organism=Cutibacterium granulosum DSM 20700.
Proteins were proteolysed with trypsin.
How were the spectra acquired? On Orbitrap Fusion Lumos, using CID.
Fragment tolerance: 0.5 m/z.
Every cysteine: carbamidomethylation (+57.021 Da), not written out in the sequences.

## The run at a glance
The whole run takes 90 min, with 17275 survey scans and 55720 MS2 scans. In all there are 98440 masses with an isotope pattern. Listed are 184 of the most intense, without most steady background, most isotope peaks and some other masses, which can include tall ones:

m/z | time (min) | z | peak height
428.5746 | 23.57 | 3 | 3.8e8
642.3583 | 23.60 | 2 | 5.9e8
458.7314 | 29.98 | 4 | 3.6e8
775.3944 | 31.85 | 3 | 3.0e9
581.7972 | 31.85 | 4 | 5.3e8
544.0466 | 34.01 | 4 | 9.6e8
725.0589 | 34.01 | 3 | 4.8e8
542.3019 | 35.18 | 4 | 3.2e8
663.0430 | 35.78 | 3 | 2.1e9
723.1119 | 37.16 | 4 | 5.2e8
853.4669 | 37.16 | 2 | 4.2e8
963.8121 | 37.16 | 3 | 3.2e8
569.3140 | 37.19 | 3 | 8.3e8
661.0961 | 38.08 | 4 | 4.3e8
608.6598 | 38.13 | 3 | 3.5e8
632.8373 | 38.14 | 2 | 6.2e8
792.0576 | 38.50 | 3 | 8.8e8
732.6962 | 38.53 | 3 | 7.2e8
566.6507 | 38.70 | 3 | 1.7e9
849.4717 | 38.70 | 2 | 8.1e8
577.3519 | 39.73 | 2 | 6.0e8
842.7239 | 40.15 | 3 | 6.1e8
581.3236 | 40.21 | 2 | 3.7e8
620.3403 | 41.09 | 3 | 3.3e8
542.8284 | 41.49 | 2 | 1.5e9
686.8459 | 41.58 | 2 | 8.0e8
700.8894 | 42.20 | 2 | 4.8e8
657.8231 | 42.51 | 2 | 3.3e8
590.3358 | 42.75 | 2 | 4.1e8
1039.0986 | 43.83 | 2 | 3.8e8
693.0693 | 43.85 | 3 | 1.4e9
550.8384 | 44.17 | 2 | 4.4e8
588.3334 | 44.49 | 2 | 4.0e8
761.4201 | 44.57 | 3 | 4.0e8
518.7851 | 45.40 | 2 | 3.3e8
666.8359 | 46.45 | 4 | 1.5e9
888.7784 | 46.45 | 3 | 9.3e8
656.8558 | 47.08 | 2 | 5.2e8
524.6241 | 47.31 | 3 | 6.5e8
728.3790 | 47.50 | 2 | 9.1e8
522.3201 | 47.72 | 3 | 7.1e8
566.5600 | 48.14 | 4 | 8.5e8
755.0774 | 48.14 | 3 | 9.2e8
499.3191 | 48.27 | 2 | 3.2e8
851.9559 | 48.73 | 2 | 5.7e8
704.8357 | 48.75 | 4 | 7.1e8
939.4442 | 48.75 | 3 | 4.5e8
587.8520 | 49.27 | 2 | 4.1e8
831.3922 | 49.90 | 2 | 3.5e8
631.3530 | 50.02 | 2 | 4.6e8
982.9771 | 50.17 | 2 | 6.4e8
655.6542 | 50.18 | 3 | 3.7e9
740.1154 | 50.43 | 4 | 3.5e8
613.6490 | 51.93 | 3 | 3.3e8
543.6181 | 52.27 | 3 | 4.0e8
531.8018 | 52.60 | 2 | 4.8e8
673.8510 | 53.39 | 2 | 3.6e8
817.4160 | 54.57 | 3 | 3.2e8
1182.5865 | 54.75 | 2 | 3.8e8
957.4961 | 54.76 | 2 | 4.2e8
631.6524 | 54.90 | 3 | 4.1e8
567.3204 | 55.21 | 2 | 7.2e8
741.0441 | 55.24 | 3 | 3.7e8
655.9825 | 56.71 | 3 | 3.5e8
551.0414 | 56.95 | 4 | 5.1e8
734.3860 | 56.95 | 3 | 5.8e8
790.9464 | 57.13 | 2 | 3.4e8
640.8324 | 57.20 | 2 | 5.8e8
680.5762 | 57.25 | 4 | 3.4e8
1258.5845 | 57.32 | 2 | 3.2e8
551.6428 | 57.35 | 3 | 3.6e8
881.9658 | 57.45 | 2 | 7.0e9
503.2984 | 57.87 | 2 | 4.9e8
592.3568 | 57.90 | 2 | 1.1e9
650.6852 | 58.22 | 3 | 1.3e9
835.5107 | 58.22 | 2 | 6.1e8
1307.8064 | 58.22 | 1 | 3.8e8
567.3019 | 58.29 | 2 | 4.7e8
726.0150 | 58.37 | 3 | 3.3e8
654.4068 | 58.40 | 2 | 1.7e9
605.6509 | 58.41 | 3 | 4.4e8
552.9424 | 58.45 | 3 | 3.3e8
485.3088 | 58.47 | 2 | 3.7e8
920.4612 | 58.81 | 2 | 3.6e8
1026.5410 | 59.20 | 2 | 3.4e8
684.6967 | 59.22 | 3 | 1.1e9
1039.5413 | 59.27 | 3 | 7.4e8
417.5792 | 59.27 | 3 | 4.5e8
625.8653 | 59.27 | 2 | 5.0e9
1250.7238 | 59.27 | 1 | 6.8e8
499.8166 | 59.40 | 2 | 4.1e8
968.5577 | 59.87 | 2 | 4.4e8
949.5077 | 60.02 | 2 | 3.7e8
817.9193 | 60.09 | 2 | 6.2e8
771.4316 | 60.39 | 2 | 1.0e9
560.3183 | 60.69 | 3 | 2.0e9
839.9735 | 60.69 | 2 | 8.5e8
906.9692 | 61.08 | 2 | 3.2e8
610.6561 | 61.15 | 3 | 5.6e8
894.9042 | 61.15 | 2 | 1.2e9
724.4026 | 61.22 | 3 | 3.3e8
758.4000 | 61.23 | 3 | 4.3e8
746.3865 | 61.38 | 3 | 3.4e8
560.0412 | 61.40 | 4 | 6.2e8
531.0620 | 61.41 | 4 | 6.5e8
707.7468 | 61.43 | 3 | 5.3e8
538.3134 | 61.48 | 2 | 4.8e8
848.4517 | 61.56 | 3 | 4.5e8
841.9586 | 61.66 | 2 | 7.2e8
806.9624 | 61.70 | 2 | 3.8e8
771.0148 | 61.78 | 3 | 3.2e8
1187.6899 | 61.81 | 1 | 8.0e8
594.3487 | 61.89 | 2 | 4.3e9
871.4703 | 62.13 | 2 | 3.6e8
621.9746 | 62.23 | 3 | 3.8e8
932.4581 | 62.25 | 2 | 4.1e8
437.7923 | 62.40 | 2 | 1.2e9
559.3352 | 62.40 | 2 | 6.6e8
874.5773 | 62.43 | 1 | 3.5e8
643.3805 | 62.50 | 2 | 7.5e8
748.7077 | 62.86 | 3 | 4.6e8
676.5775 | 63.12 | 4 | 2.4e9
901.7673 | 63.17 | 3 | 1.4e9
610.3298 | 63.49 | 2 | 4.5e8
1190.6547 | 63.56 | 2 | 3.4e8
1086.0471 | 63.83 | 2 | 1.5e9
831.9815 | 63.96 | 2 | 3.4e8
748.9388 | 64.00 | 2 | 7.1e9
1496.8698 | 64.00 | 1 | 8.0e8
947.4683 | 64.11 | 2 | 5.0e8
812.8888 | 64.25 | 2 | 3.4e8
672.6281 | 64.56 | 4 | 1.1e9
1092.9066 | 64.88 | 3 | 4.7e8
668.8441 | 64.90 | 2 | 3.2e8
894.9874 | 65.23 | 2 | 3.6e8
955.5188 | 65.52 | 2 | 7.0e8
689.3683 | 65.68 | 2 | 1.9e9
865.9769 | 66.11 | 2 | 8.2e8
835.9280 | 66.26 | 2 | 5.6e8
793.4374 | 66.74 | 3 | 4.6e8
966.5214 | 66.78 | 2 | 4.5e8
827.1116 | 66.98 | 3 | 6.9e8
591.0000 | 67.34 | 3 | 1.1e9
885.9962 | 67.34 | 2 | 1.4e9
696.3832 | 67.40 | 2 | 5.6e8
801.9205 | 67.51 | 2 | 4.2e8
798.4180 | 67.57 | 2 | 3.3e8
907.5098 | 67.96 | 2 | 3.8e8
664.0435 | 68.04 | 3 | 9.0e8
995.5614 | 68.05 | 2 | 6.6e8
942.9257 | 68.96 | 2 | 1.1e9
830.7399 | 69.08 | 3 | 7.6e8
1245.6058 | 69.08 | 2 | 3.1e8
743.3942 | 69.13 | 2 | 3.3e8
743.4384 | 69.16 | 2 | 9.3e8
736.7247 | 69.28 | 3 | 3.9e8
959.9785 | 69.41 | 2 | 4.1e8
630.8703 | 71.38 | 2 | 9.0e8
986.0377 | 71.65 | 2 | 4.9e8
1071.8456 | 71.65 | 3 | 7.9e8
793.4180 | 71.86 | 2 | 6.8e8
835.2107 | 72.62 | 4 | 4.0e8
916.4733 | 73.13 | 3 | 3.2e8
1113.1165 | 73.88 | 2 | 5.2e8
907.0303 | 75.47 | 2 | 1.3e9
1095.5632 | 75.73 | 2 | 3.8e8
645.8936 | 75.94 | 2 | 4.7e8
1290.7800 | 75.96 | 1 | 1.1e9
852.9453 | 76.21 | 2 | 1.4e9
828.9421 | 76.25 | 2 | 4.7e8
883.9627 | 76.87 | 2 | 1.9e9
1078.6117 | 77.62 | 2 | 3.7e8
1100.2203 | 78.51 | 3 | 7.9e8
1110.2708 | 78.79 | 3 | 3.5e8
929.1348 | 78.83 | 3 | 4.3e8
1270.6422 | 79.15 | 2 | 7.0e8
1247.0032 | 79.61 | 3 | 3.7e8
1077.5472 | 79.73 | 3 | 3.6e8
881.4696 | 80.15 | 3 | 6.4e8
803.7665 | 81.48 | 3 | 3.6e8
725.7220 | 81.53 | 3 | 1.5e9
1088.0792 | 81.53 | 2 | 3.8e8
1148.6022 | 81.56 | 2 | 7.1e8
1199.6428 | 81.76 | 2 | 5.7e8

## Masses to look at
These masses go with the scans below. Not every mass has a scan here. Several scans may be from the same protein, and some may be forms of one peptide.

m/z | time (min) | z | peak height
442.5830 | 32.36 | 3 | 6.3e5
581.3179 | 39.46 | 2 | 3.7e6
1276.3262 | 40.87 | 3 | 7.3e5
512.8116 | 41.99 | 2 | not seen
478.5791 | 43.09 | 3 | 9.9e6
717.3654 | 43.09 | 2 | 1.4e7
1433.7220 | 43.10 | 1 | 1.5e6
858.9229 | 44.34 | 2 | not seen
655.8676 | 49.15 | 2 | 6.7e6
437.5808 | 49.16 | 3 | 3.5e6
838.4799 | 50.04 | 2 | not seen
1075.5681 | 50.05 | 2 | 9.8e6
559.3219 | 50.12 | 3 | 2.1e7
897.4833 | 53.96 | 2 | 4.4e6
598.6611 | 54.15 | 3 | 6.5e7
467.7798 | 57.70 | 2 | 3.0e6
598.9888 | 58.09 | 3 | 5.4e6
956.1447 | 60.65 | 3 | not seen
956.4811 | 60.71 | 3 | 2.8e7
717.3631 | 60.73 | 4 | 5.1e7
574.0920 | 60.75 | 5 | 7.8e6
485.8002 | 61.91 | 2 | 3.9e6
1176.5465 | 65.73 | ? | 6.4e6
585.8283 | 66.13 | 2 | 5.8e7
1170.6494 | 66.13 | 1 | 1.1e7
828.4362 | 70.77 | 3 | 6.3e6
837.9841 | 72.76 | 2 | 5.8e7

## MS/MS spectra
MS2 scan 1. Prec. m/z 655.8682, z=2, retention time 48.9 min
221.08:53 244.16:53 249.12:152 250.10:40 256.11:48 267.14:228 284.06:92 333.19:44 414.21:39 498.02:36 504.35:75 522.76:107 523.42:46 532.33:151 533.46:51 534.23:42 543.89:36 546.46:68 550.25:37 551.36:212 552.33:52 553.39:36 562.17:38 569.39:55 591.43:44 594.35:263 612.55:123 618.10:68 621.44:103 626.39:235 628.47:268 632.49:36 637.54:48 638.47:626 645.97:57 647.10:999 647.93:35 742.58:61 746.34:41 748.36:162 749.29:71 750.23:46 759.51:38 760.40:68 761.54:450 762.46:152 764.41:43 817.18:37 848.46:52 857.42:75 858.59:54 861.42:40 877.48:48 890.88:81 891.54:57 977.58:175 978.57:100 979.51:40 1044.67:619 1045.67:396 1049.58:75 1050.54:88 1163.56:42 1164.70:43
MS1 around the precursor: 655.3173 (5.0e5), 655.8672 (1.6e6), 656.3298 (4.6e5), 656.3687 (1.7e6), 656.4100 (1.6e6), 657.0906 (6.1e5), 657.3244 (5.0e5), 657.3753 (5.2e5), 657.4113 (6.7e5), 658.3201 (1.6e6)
Identified fragments:
244.16: y2 +PK
551.36: y5 +PPL
761.54: y7 +PL
1044.67: y9 +PW
522.76: y9 2+
591.43: y10 2+ +H
267.14: b2 +EH
550.25: b4 +PW
760.40: b6 +PL
857.42: b7 +P
249.12: b2-H2O
532.33: b4-H2O
1049.58: b9-H2O
1050.54: b9-NH3
647.10: parent-H2O 2+
533.46: b4-H2O isotope
552.33: y5 isotope
762.46: y7 isotope
1045.67: y9 isotope
Best hit: EHPWPLPPLPK
Assignment confidence: 0.99

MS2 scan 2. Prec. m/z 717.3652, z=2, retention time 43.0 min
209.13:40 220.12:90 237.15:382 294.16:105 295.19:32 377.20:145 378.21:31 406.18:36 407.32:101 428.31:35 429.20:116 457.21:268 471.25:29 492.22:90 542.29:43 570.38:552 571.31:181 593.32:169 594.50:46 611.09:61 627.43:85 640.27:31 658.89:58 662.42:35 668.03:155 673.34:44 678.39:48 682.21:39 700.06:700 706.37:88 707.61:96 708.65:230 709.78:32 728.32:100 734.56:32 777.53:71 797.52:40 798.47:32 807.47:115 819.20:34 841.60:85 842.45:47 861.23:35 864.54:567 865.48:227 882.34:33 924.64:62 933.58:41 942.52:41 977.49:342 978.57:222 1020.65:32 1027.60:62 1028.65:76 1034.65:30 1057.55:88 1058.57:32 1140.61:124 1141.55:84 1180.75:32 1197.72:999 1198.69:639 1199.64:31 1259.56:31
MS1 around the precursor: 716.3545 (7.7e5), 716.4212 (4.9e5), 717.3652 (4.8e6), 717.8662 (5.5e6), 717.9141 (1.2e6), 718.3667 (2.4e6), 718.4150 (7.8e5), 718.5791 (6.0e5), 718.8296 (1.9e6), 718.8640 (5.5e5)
Identified fragments:
377.20: y3 +AMR
492.22: y4 +D
593.32: y5 +T
706.37: y6 +I
807.47: y7 +T
864.54: y8 +G
977.49: y9 +L
1140.61: y10 +Y
1197.72: y11 +G
668.03: y12 2+ +H
237.15: b2 +VH
294.16: b3 +G
457.21: b4 +Y
570.38: b5 +L
627.43: b6 +G
728.32: b7 +T
841.60: b8 +I
942.52: b9 +T
1057.55: b10 +D
1259.56: b12 +AM
220.12: b2-NH3
924.64: b9-H2O
209.13: a2
429.20: a4
542.29: a5
708.65: parent-H2O 2+
378.21: y3 isotope
571.31: b5 isotope
594.50: y5 isotope
842.45: b8 isotope
865.48: y8 isotope
978.57: y9 isotope
1058.57: b10 isotope
1141.55: y10 isotope
1198.69: y11 isotope
Best hit: VHGYLGTITDAMR
Assignment confidence: 0.99

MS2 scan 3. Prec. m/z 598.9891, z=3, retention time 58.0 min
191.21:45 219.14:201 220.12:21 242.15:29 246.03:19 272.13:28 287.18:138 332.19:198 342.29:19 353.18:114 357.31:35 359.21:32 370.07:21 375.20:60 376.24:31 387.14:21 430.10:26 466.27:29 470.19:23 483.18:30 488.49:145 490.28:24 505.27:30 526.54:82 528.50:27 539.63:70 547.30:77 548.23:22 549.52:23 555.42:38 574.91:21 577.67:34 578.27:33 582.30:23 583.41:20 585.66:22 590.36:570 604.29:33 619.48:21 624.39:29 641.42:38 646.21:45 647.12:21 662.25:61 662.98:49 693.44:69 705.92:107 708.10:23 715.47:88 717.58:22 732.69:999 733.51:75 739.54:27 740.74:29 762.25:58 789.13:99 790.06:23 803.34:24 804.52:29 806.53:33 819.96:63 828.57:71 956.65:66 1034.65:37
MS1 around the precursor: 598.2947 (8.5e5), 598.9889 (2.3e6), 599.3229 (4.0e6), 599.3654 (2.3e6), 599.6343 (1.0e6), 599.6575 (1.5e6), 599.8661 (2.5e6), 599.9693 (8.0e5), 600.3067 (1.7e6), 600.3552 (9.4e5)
Identified fragments:
375.20: y3 +LSR
804.52: y8
732.69: y15 2+
789.13: y16 2+ +I
526.54: y16 3+
219.14: b2 +FA
332.19: b3 +I
641.42: b6 +PLV
191.21: a2
Best hit: FAIPLVGGHVGGAN(+0.98)ELSR
Assignment confidence: 0.40
Other contenders: none of these, probability 0.60

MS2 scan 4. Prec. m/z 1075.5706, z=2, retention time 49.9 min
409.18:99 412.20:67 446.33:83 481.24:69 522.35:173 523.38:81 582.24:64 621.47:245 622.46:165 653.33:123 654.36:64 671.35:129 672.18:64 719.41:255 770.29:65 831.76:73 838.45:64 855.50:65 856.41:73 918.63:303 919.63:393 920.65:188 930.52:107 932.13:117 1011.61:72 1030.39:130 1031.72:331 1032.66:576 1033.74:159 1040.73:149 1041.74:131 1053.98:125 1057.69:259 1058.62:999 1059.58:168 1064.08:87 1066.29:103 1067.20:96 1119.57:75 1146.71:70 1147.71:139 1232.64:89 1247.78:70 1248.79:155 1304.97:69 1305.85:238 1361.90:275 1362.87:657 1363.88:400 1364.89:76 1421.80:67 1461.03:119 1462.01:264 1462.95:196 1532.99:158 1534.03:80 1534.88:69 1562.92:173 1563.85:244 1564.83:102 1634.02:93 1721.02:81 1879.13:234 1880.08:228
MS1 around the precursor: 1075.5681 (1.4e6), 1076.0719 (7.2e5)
Identified fragments:
409.18: y3 +HPR
522.35: y4 +L
621.47: y5 +V
918.63: y8 +PTV
1031.72: y9 +L
1146.71: y10 +D
1247.78: y11 +T
1304.97: y12 +G
1361.90: y13 +G
1461.03: y14 +V
412.20: b5-H2O
671.35: b8-H2O
770.29: b9-H2O
1066.29: parent-H2O 2+
523.38: y4 isotope
672.18: b8-H2O isotope
Best hit: TADAASTAVGGTDLPTVVLHPR selected as M+1
Assignment confidence: 0.90

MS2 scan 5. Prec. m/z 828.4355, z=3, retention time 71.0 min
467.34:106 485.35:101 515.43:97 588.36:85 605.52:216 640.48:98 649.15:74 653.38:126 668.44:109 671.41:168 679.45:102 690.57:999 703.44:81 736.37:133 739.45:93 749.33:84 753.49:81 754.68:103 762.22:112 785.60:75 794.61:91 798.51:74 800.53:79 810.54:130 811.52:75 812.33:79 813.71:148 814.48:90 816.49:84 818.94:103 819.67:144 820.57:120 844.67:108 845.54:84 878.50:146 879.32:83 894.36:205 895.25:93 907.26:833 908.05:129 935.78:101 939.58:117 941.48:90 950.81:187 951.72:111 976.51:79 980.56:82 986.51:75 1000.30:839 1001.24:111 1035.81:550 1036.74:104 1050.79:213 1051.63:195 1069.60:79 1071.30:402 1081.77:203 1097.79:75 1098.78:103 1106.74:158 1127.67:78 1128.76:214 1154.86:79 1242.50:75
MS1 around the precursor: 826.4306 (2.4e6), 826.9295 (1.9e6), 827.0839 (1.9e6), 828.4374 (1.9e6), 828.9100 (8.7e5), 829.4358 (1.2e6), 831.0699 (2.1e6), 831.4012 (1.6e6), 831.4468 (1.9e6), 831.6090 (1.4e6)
Identified fragments:
939.58: y9
878.50: y16 2+
907.26: y17 2+ +G
1000.30: y18 2+ +W
1035.81: y19 2+ +A
1071.30: y20 2+ +A
1106.74: y21 2+ +A
485.35: b6
785.60: y8-NH3
1097.79: y21-H2O 2+
467.34: b6-H2O
653.38: b7-H2O
671.41: b7 or y7-H2O
Best hit: TGLAAAWGECDLIVSHLALGATTR
Assignment confidence: 0.90

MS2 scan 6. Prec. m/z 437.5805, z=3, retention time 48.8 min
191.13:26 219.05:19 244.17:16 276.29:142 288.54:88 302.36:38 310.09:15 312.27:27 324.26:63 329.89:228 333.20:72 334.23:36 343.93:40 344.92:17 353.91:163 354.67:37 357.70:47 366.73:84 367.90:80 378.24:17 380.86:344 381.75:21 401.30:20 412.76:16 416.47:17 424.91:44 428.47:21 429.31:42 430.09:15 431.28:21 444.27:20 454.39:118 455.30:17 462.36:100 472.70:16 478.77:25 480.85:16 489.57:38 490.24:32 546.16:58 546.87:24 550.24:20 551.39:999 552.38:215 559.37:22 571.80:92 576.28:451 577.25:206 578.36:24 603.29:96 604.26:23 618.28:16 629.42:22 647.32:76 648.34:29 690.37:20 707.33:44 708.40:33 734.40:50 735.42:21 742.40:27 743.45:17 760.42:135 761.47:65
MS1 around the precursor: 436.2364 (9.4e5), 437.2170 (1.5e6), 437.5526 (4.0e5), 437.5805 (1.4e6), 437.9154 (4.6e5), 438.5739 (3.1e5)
The same neutral mass as scan 1, at another charge and at about the same time. Recurring here: scan 1's b4, b6 and y5.
Identified fragments:
454.39: y4
551.39: y5 +P
276.29: y5 2+
550.24: b4
647.32: b5 +P
760.42: b6 +L
380.86: b6 2+
429.31: b7 2+ +P
742.40: b6-H2O
455.30: y4 isotope
552.38: y5 isotope
648.34: b5 isotope
743.45: b6-H2O isotope
Best hit: EHPWPLPPLPK
Assignment confidence: 0.99

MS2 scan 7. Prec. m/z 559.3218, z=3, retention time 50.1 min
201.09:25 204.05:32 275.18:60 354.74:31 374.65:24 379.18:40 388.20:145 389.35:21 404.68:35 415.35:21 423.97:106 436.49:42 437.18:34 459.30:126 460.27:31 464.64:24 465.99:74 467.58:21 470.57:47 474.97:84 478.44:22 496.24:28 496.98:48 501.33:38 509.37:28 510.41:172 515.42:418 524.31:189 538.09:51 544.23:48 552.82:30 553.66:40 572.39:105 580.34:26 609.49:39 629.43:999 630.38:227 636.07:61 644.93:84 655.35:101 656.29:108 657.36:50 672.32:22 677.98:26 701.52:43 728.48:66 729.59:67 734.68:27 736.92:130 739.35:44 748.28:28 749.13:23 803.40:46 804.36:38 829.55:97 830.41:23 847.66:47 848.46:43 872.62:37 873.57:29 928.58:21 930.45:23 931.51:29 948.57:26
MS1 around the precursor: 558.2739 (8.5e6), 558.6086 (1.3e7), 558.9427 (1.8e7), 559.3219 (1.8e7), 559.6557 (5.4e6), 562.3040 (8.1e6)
Identified fragments:
204.05: y2 +GK
275.18: y3 +A
388.20: y4 +L
459.30: y5 +A
572.39: y6 +L
629.43: y7 +G
728.48: y8 +V
829.55: y9 +T
928.58: y10 +V
580.34: b6
948.57: b10
474.97: b10 2+
524.31: b11 2+ +V
552.82: b12 2+ +G
609.49: b13 2+ +L
644.93: b14 2+ +A
701.52: b15 2+ +L
736.92: b16 2+ +A
930.45: b10-H2O
515.42: b11-H2O 2+
389.35: y4 isotope
460.27: y5 isotope
630.38: y7 isotope
Best hit: TGGHLNPAVTVGLALAGK
Assignment confidence: 0.99

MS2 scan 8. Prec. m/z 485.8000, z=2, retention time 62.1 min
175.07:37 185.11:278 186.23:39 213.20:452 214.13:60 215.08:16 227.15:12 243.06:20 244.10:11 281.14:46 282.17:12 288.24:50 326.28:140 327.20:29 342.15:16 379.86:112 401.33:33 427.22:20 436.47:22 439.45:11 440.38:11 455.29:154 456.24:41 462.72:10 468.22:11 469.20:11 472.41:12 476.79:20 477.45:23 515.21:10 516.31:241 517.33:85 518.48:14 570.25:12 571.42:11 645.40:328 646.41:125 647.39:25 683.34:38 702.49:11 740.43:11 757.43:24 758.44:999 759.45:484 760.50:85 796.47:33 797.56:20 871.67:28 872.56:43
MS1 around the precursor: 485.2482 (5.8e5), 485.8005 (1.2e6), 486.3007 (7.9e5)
Identified fragments:
175.07: y1 +R
758.44: y6
379.86: y6 2+
871.67: y7 +L
436.47: y7 2+
213.20: b2 +VL
427.22: b4 +DV
796.47: b7 +RRG
185.11: a2
759.45: y6 isotope
797.56: b7 isotope
Best hit: VLDVRRGR
Assignment confidence: 0.30
Other contenders: none of these, probability 0.70

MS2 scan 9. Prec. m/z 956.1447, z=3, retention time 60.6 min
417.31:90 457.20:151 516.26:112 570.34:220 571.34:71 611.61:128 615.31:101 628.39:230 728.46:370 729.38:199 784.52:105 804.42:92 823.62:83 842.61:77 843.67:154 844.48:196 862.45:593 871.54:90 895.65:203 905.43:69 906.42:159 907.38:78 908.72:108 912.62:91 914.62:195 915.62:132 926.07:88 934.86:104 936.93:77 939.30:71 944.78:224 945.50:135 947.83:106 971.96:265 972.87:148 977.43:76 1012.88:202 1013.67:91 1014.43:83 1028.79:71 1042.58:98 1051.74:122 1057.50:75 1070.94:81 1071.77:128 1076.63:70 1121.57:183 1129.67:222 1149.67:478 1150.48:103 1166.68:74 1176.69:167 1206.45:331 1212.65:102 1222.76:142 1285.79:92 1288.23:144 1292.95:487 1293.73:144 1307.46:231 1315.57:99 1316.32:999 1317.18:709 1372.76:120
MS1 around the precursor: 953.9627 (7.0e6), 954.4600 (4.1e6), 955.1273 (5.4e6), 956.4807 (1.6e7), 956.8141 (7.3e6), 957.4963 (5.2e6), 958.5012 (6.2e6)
Compared with scan 2, this peptide measures about 1432.70 Da heavier. The peaks in common include scan 2's b4, b5 and b10.
Identified fragments:
417.31: y4
516.26: y5 +V
615.31: y6 +V
843.67: y8 +DL
914.62: y9 +A
1051.74: y10 +H
611.61: y12 2+ +VA
905.43: y17 2+
1315.57: y25 2+
457.20: b4
570.34: b5 +L
1057.50: b10
908.72: b17 2+
977.43: b18 2+ +H
1012.88: b19 2+ +A
728.46: y7 or b7
804.42: y15 2+ or y23 3+
823.62: b15 2+ or b8-H2O
571.34: b5 isotope
915.62: y9 isotope
Best hit: VHGYLGTITDAMRDDVAHADLVVGGQR
Assignment confidence: 0.99

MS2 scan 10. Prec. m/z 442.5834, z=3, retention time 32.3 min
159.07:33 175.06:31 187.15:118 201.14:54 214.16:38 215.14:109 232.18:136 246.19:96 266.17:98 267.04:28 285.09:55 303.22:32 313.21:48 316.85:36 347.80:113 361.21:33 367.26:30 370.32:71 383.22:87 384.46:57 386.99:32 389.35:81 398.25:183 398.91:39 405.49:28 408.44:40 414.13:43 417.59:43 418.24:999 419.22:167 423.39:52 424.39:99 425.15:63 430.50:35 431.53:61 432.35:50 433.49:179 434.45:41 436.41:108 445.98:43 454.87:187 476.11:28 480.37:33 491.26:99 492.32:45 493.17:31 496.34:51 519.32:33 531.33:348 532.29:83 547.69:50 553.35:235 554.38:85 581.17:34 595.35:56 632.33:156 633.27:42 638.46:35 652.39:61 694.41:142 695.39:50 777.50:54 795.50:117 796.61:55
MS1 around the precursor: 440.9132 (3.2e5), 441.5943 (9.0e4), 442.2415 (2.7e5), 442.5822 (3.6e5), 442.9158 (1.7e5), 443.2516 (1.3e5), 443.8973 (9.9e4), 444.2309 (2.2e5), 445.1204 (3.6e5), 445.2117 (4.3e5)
Identified fragments:
175.06: y1 +R
232.18: y2 +G
418.24: y3 +W
531.33: y4 +I
632.33: y5 +T
316.85: y5 2+
266.17: b2 +KH
367.26: b3 +T
595.35: b5 +ID
694.41: b6 +V
347.80: b6 2+
795.50: b7 +T
398.25: b7 2+
454.87: b8 2+ +I
214.16: y2-H2O
215.14: y2-NH3
389.35: b7-H2O 2+
159.07: Imm-W
419.22: y3 isotope
532.29: y4 isotope
633.27: y5 isotope
695.39: b6 isotope
796.61: b7 isotope
Best hit: KHTIDVTIWGR
Assignment confidence: 0.99

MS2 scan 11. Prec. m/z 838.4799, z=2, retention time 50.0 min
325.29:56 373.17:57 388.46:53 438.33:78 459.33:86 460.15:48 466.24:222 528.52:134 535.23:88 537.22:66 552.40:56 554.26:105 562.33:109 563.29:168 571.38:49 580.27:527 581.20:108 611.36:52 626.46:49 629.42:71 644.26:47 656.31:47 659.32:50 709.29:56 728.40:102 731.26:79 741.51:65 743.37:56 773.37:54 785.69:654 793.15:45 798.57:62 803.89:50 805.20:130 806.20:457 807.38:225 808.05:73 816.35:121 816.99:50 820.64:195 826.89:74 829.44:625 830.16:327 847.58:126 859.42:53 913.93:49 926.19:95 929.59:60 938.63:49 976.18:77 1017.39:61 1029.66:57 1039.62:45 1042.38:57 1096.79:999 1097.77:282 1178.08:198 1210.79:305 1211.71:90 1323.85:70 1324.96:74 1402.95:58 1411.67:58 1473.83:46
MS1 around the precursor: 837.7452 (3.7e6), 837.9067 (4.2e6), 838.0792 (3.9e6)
Same neutral mass as scan 7, in a different charge state and at about the same time. Recurring here: scan 7's b6, y4, y5, y7 and y8.
Identified fragments:
388.46: y4
459.33: y5 +A
629.42: y7 +GL
728.40: y8 +V
1096.79: y12
1210.79: y13 +N
1323.85: y14 +L
466.24: b5
580.27: b6 +N
847.58: b9 +PAV
554.26: y6-H2O
611.36: y7-H2O
562.33: b6-H2O
563.29: b6-NH3
659.32: b7-H2O
1029.66: b11-H2O
325.29: a4
438.33: a5
552.40: a6
581.20: b6 isotope
1097.77: y12 isotope
1211.71: y13 isotope
Best hit: TGGHLNPAVTVGLALAGK
Assignment confidence: 0.99

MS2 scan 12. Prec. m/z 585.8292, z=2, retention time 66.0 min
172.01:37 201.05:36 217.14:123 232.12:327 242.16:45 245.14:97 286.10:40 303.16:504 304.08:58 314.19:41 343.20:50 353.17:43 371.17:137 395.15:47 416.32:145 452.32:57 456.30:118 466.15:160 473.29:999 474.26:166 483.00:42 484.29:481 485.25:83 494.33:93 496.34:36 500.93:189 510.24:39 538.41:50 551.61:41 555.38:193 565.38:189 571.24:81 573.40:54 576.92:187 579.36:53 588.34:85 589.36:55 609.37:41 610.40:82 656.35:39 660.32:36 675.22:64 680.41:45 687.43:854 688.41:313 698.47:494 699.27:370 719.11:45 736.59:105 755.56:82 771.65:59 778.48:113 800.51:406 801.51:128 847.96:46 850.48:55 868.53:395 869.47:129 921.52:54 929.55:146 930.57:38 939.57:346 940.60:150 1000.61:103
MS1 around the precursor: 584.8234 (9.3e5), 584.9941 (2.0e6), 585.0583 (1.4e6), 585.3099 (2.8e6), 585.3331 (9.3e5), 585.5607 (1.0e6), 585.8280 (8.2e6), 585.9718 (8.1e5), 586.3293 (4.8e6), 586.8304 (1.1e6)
Identified fragments:
232.12: y2 +GR
303.16: y3 +A
416.32: y4 +L
473.29: y5 +G
588.34: y6 +D
687.43: y7 +V
800.51: y8 +L
929.55: y9 +E
1000.61: y10 +A
500.93: y10 2+
242.16: b3 +GLA
371.17: b4 +E
484.29: b5 +L
698.47: b7 +VD
755.56: b8 +G
868.53: b9 +L
939.57: b10 +A
571.24: y6-NH3
353.17: b4-H2O
565.38: b6-H2O
680.41: b7-H2O
850.48: b9-H2O
921.52: b10-H2O
343.20: a4
555.38: a6
456.30: a5 or y5-NH3
576.92: parent-H2O 2+
474.26: y5 isotope
485.25: b5 isotope
688.41: y7 isotope
801.51: y8 isotope
869.47: b9 isotope
930.57: y9 isotope
940.60: b10 isotope
Best hit: GLAELVDGLAGR
Assignment confidence: 0.99

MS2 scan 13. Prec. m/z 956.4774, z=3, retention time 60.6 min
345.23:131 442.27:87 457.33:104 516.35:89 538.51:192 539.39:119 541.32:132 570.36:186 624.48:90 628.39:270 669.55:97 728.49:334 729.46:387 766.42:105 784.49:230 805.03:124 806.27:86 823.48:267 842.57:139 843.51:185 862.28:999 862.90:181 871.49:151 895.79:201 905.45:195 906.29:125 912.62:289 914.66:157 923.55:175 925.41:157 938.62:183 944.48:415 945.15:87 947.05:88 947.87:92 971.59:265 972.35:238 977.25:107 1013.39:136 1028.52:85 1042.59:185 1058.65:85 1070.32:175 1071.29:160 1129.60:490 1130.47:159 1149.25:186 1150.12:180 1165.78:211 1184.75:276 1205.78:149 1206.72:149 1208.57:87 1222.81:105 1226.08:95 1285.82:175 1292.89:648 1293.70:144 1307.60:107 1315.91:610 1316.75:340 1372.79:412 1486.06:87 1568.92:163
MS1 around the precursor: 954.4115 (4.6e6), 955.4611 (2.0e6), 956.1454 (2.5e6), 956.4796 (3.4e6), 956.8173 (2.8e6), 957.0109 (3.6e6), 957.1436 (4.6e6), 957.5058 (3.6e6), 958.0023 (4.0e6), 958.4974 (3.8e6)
Identified fragments: no assignments
Best hit: unknown

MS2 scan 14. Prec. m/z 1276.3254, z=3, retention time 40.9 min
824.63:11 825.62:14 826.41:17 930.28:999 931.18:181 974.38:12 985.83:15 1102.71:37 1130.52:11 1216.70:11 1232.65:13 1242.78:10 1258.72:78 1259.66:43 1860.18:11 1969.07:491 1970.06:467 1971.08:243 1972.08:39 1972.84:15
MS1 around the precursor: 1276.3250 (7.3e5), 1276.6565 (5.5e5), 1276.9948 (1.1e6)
Identified fragments:
1969.07: b20
1970.06: b20 isotope
Best hit: QAGLNVEVVTAPTSLQAAFAAVALPWDDAQFVSSHSK selected as M+1
Assignment confidence: 0.55
Other contenders: none of these, probability 0.45

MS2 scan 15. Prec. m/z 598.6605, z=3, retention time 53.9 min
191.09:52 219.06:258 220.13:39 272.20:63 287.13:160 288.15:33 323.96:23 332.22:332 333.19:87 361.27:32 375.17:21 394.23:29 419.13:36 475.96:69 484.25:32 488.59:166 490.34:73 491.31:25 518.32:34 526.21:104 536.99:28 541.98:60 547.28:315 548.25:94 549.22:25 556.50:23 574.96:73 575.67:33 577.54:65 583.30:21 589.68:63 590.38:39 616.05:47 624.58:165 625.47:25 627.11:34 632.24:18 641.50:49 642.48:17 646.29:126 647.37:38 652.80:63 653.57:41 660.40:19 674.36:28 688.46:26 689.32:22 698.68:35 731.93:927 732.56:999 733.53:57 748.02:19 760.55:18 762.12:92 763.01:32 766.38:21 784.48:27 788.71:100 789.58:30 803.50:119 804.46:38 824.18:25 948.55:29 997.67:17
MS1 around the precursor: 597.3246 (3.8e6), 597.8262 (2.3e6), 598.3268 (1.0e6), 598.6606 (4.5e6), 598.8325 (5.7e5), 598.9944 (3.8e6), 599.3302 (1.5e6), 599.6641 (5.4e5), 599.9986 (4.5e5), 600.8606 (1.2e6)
Identified fragments:
375.17: y3 +LSR
803.50: y8
731.93: y15 2+
488.59: y15 3+
788.71: y16 2+ +I
526.21: y16 3+
824.18: y17 2+ +A
219.06: b2 +FA
332.22: b3 +I
641.50: b6 +PLV
646.29: b14 2+
191.09: a2
642.48: b6 isotope
804.46: y8 isotope
Best hit: FAIPLVGGHVGGANELSR
Assignment confidence: 0.99

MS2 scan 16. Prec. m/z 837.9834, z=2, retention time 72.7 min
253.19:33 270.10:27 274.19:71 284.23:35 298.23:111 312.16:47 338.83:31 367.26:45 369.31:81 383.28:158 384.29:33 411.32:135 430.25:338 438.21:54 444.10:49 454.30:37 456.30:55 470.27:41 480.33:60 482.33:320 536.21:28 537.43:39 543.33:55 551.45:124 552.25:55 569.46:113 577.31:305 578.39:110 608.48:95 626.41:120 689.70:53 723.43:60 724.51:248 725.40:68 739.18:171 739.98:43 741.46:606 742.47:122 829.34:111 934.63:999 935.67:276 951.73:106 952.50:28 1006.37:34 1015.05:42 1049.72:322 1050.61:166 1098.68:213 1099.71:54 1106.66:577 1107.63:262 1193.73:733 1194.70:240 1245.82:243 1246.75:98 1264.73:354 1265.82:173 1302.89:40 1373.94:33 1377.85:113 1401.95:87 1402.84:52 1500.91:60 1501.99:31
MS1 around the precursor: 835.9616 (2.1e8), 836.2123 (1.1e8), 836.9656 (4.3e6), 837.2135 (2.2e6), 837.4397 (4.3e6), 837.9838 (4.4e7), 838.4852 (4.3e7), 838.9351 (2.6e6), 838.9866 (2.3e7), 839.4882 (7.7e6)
Identified fragments:
274.19: y2 +VR
430.25: y4 +GV
577.31: y5 +F
724.51: y6 +F
934.63: y8 +PL
1049.72: y9 +D
1106.66: y10 +G
1193.73: y11 +S
1264.73: y12 +A
1377.85: y13 +I
739.18: y14 2+ +V
298.23: b3 +VVV
411.32: b4 +I
482.33: b5 +A
569.46: b6 +S
626.41: b7 +G
741.46: b8 +D
951.73: b10 +PL
1098.68: b11 +F
1245.82: b12 +F
1302.89: b13 +G
1401.95: b14 +V
1500.91: b15 +V
551.45: b6-H2O
608.48: b7-H2O
723.43: b8-H2O
383.28: a4
454.30: a5
829.34: parent-H2O 2+
578.39: y5 isotope
725.40: y6 isotope
742.47: b8 isotope
935.67: y8 isotope
1050.61: y9 isotope
1099.71: b11 isotope
1107.63: y10 isotope
1194.70: y11 isotope
1265.82: y12 isotope
1402.84: b14 isotope
1501.99: b15 isotope
Best hit: VVVIASGDPLFFGVVR
Assignment confidence: 0.99

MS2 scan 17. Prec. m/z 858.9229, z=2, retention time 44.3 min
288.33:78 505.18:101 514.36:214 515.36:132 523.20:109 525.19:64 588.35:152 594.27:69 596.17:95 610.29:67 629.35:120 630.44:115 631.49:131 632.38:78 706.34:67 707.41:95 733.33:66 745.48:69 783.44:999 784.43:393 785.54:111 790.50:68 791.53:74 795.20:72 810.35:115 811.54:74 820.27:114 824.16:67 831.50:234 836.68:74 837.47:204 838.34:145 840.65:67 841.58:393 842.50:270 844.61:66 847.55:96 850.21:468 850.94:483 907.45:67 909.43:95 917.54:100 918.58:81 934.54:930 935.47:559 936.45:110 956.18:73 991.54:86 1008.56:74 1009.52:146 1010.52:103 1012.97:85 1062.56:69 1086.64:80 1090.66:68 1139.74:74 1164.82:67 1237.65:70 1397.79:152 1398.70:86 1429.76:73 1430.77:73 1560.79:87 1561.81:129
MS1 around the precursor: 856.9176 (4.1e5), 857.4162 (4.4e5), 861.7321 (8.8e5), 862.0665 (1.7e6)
Identified fragments:
783.44: y7
1086.64: y10 +TSD
594.27: y11 2+ +T
1397.79: y13 +PL
1560.79: y14 +Y
631.49: b5
934.54: b8 +TSD
991.54: b9 +G
1090.66: b10 +V
1237.65: b11 +F
610.29: y5-NH3
917.54: b8-NH3
791.53: a7
1062.56: a10
850.21: parent-H2O 2+
784.43: y7 isotope
935.47: b8 isotope
1398.70: y13 isotope
Best hit: RYPLTTSDGVFSMSR
Assignment confidence: 0.99

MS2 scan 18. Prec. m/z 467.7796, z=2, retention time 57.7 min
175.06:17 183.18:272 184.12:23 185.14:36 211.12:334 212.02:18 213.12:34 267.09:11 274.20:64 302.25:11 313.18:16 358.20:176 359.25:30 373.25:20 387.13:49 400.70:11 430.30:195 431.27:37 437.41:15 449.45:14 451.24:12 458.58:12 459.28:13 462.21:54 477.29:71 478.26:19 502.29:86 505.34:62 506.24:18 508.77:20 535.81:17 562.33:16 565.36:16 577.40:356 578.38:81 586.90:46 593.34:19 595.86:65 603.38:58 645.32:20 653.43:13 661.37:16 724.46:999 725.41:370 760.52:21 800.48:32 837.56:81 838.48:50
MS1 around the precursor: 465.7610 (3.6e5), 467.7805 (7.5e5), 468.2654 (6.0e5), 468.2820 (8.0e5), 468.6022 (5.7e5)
Compared with scan 16, the neutral mass is about 740.41 Da lighter. Shared peaks include that scan's y2, y4, y5 and y6. Moved by the same mass: scan 16's b10 to 211.12 (b2 here), b11 to 358.20 (b3 here), b12 to 505.34 (b4 here), b15 to 760.52 (b7 here).
Identified fragments:
274.20: y2 +VR
373.25: y3 +V
430.30: y4 +G
577.40: y5 +F
724.46: y6 +F
837.56: y7 +L
211.12: b2 +PL
358.20: b3 +F
505.34: b4 +F
760.52: b7 +GVV
183.18: a2
477.29: a4
359.25: b3 isotope
431.27: y4 isotope
506.24: b4 isotope
578.38: y5 isotope
725.41: y6 isotope
838.48: y7 isotope
Best hit: PLFFGVVR
Assignment confidence: 0.99

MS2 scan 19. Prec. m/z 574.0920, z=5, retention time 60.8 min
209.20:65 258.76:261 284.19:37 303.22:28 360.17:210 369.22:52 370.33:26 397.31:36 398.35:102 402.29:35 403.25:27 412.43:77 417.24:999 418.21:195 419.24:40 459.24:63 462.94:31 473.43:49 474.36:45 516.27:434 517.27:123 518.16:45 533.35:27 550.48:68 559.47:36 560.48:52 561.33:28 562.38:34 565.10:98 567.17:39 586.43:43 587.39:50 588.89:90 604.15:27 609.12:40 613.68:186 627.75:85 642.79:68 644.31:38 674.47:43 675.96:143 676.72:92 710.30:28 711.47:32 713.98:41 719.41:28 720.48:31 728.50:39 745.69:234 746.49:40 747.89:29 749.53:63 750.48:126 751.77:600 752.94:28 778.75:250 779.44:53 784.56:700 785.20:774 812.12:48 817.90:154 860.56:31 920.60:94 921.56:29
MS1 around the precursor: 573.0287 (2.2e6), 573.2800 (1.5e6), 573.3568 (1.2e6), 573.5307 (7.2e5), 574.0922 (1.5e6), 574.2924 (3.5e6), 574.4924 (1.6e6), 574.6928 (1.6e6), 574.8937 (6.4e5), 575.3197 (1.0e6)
Identified fragments:
303.22: y2 +QR
360.17: y3 +G
417.24: y4 +G
516.27: y5 +V
258.76: y5 2+
565.10: b11 2+
751.77: b21 3+
784.56: b22 3+ +V
418.21: y4 isotope
517.27: y5 isotope
Best hit: VHGYLGTITDAMRDDVAHADLVVGGQR
Assignment confidence: 0.99

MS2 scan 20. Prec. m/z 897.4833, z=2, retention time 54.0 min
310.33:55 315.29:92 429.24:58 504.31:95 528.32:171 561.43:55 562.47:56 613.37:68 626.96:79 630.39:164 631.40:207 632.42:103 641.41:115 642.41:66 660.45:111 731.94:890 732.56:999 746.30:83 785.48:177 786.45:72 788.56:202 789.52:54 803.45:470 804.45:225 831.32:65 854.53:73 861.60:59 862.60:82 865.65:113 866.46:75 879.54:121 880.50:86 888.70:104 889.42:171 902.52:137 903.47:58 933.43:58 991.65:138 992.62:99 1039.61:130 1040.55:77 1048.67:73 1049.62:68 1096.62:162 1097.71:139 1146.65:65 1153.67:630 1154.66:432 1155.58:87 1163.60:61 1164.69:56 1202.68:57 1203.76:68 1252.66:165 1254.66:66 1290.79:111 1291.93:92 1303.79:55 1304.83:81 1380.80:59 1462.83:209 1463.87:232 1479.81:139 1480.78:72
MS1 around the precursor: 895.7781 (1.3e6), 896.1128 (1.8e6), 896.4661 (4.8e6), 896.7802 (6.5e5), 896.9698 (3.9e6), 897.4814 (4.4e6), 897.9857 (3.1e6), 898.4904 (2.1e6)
The same neutral mass as scan 15, in a different charge state and at about the same time. Shared peaks include that scan's b6, y8, y15 2+ and y16 2+.
Identified fragments:
504.31: y4
746.30: y7 +GAN
803.45: y8 +G
902.52: y9 +V
1039.61: y10 +H
1096.62: y11 +G
1153.67: y12 +G
1252.66: y13 +V
626.96: y13 2+
1462.83: y15 +PL
731.94: y15 2+
788.56: y16 2+ +I
429.24: b4
641.41: b6 +LV
991.65: b10
1048.67: b11 +G
1290.79: b14 +GAN
785.48: y8-H2O
613.37: a6
888.70: parent-H2O 2+
804.45: y8 isotope
903.47: y9 isotope
992.62: b10 isotope
1040.55: y10 isotope
1097.71: y11 isotope
1154.66: y12 isotope
1291.93: b14 isotope
1463.87: y15 isotope
Best hit: FAIPLVGGHVGGANELSR
Assignment confidence: 0.90

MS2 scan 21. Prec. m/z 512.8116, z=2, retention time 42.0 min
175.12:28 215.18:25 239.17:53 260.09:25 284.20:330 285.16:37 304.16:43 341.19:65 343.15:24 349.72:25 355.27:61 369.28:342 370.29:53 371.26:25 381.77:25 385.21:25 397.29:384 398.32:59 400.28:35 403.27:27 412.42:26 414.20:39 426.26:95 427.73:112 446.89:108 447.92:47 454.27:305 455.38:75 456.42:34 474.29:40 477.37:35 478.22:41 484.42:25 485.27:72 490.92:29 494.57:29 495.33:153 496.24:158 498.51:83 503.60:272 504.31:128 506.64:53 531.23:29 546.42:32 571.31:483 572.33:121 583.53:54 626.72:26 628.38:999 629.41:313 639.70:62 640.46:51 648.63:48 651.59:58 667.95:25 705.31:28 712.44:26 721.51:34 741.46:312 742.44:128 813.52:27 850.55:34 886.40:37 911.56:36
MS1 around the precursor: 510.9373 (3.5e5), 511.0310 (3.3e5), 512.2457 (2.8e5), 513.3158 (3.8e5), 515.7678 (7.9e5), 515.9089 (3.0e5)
Identified fragments:
175.12: y1 +R
304.16: y2 +E
403.27: y3 +V
474.29: y4 +A
571.31: y5 +P
628.38: y6 +G
741.46: y7 +I
427.73: y8 2+ +L
911.56: y9 +G
284.20: b3 +LGL
397.29: b4 +I
454.27: b5 +G
721.51: b8 +PAV
850.55: b9 +E
385.21: y3-H2O
369.28: a4
426.26: a5
503.60: parent-H2O 2+
398.32: b4 isotope
455.38: b5 isotope
572.33: y5 isotope
629.41: y6 isotope
742.44: y7 isotope
Best hit: LGLIGPAVER
Assignment confidence: 0.99

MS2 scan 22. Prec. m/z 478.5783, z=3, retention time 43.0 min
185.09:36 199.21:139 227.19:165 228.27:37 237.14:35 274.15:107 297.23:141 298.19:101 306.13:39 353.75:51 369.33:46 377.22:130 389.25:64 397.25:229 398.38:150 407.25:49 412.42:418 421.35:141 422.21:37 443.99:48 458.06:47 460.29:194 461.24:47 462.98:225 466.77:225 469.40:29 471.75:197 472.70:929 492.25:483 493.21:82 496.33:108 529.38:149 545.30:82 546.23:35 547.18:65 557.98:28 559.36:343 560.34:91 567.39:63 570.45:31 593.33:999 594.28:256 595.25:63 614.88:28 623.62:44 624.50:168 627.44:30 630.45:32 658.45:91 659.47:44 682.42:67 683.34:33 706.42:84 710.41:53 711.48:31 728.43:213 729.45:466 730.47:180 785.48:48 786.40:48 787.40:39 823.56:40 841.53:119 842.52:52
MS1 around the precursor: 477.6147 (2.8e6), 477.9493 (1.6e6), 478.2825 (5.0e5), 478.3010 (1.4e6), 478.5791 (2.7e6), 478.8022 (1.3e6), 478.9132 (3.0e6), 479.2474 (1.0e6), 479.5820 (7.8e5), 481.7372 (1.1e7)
The same neutral mass as scan 2, at another charge and at about the same time. Shared peaks include that scan's b5, b6, b7, b8, y3, y4, y5 and y6.
Identified fragments:
306.13: y2 +MR
377.22: y3 +A
492.25: y4 +D
593.33: y5 +T
297.23: y5 2+
706.42: y6 +I
353.75: y6 2+
237.14: b2 +VH
570.45: b5 +GYL
627.44: b6 +G
728.43: b7 +T
841.53: b8 +I
421.35: b8 2+
471.75: b9 2+ +T
529.38: b10 2+ +D
630.45: b12 2+ +AM
710.41: b7-H2O
412.42: b8-H2O 2+
462.98: b9-H2O 2+
472.70: parent-H2O 3+
493.21: y4 isotope
594.28: y5 isotope
711.48: b7-H2O isotope
842.52: b8 isotope
Best hit: VHGYLGTITDAMR
Assignment confidence: 0.99

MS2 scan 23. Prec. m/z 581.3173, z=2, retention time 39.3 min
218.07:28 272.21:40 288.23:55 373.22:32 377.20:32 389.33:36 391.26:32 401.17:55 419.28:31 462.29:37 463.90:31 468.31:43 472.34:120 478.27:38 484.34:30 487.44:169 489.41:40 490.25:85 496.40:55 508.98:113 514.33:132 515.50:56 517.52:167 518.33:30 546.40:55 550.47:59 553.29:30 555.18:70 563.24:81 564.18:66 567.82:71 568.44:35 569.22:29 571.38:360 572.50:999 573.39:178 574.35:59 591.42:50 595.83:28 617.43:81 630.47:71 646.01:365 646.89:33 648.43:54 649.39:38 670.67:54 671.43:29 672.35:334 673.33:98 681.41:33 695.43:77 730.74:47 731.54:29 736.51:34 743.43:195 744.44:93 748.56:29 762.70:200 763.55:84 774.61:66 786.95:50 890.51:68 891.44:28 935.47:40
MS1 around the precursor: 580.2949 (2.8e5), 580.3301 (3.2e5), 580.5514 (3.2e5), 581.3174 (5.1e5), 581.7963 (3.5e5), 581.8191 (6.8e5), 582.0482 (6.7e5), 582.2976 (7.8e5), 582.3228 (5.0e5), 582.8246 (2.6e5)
Identified fragments:
288.23: y2 +IR
514.33: y4 +PE
571.38: y5 +G
672.35: y6 +T
743.43: y7 +A
890.51: y8 +F
272.21: b3 +LGT
419.28: b4 +F
490.25: b5 +A
591.42: b6 +T
648.43: b7 +G
553.29: y5-H2O
487.44: y9-H2O 2+
401.17: b4-H2O
472.34: b5-H2O
391.26: a4
462.29: a5
572.50: parent-H2O 2+
515.50: y4 isotope
673.33: y6 isotope
744.44: y7 isotope
891.44: y8 isotope
Best hit: LGTFATGPEIR
Assignment confidence: 0.99

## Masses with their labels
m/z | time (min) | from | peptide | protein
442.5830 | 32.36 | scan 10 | KHTIDVTIWGR | Methyltransferase small domain-containing protein (U1F7S0)
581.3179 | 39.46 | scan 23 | LGTFATGPEIR | Glycerol transporter (U1GH57)
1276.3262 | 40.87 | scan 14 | QAGLNVEVVTAPTSLQAAFAAVALPWDDAQFVSSHSK selected as M+1 (uncertain) | Tetrapyrrole methylase (A0A9X5R112), if the peptide is right
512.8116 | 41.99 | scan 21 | LGLIGPAVER | Tetrapyrrole methylase (A0A9X5R112)
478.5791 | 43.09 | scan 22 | VHGYLGTITDAMR | Tetrapyrrole methylase (A0A9X5R112)
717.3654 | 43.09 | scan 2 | VHGYLGTITDAMR | Tetrapyrrole methylase (A0A9X5R112)
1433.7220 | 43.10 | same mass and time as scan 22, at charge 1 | VHGYLGTITDAMR | Tetrapyrrole methylase (A0A9X5R112)
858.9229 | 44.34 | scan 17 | RYPLTTSDGVFSMSR | Methyltransferase small domain-containing protein (U1F7S0)
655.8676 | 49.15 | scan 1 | EHPWPLPPLPK | Tetrapyrrole methylase (A0A9X5R112)
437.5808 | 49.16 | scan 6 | EHPWPLPPLPK | Tetrapyrrole methylase (A0A9X5R112)
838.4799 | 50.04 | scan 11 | TGGHLNPAVTVGLALAGK | Glycerol transporter (U1GH57)
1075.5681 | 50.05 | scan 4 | TADAASTAVGGTDLPTVVLHPR selected as M+1 | Tetrapyrrole methylase (A0A9X5R112)
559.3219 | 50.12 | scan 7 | TGGHLNPAVTVGLALAGK | Glycerol transporter (U1GH57)
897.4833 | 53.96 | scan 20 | FAIPLVGGHVGGANELSR | Tetrapyrrole methylase (A0A9X5R112)
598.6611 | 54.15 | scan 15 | FAIPLVGGHVGGANELSR | Tetrapyrrole methylase (A0A9X5R112)
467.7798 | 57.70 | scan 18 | PLFFGVVR | Tetrapyrrole methylase (A0A9X5R112)
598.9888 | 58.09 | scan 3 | FAIPLVGGHVGGAN(+0.98)ELSR (only a guess) | Tetrapyrrole methylase (A0A9X5R112), if the peptide is right
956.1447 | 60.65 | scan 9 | VHGYLGTITDAMRDDVAHADLVVGGQR | Tetrapyrrole methylase (A0A9X5R112)
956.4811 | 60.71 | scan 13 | unassigned | -
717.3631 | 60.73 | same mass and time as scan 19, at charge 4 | VHGYLGTITDAMRDDVAHADLVVGGQR | Tetrapyrrole methylase (A0A9X5R112)
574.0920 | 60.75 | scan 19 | VHGYLGTITDAMRDDVAHADLVVGGQR | Tetrapyrrole methylase (A0A9X5R112)
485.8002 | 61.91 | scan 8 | VLDVRRGR (only a guess) | Methyltransferase small domain-containing protein (U1F7S0), if the peptide is right
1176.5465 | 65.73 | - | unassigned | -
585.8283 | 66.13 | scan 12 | GLAELVDGLAGR | Tetrapyrrole methylase (A0A9X5R112)
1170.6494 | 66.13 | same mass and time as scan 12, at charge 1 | GLAELVDGLAGR | Tetrapyrrole methylase (A0A9X5R112)
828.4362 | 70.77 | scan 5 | TGLAAAWGECDLIVSHLALGATTR | Tetrapyrrole methylase (A0A9X5R112)
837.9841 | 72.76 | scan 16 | VVVIASGDPLFFGVVR | Tetrapyrrole methylase (A0A9X5R112)

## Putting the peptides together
- Scans 1, 2, 4, 5, 6, 9, 12, 15, 16, 18, 19, 20, 21 and 22: 10 peptides of Tetrapyrrole methylase (L860_07505, A0A9X5R112). These scans cover residues 4-30, 45-54, 64-79, 143-154, 275-298, 322-339, 392-402 and 421-442 of its 871 residues. Scans 3 and 14 may belong here too.
- Scans 7, 11 and 23: 2 peptides of Glycerol transporter (H641_03023, U1GH57). These scans cover residues 68-85 and 134-144 of its 261 residues.
- Scans 10 and 17: 2 peptides of Methyltransferase small domain-containing protein (H641_09678, U1F7S0). These scans cover residues 14-39 of its 233 residues. Scan 8 may belong here too.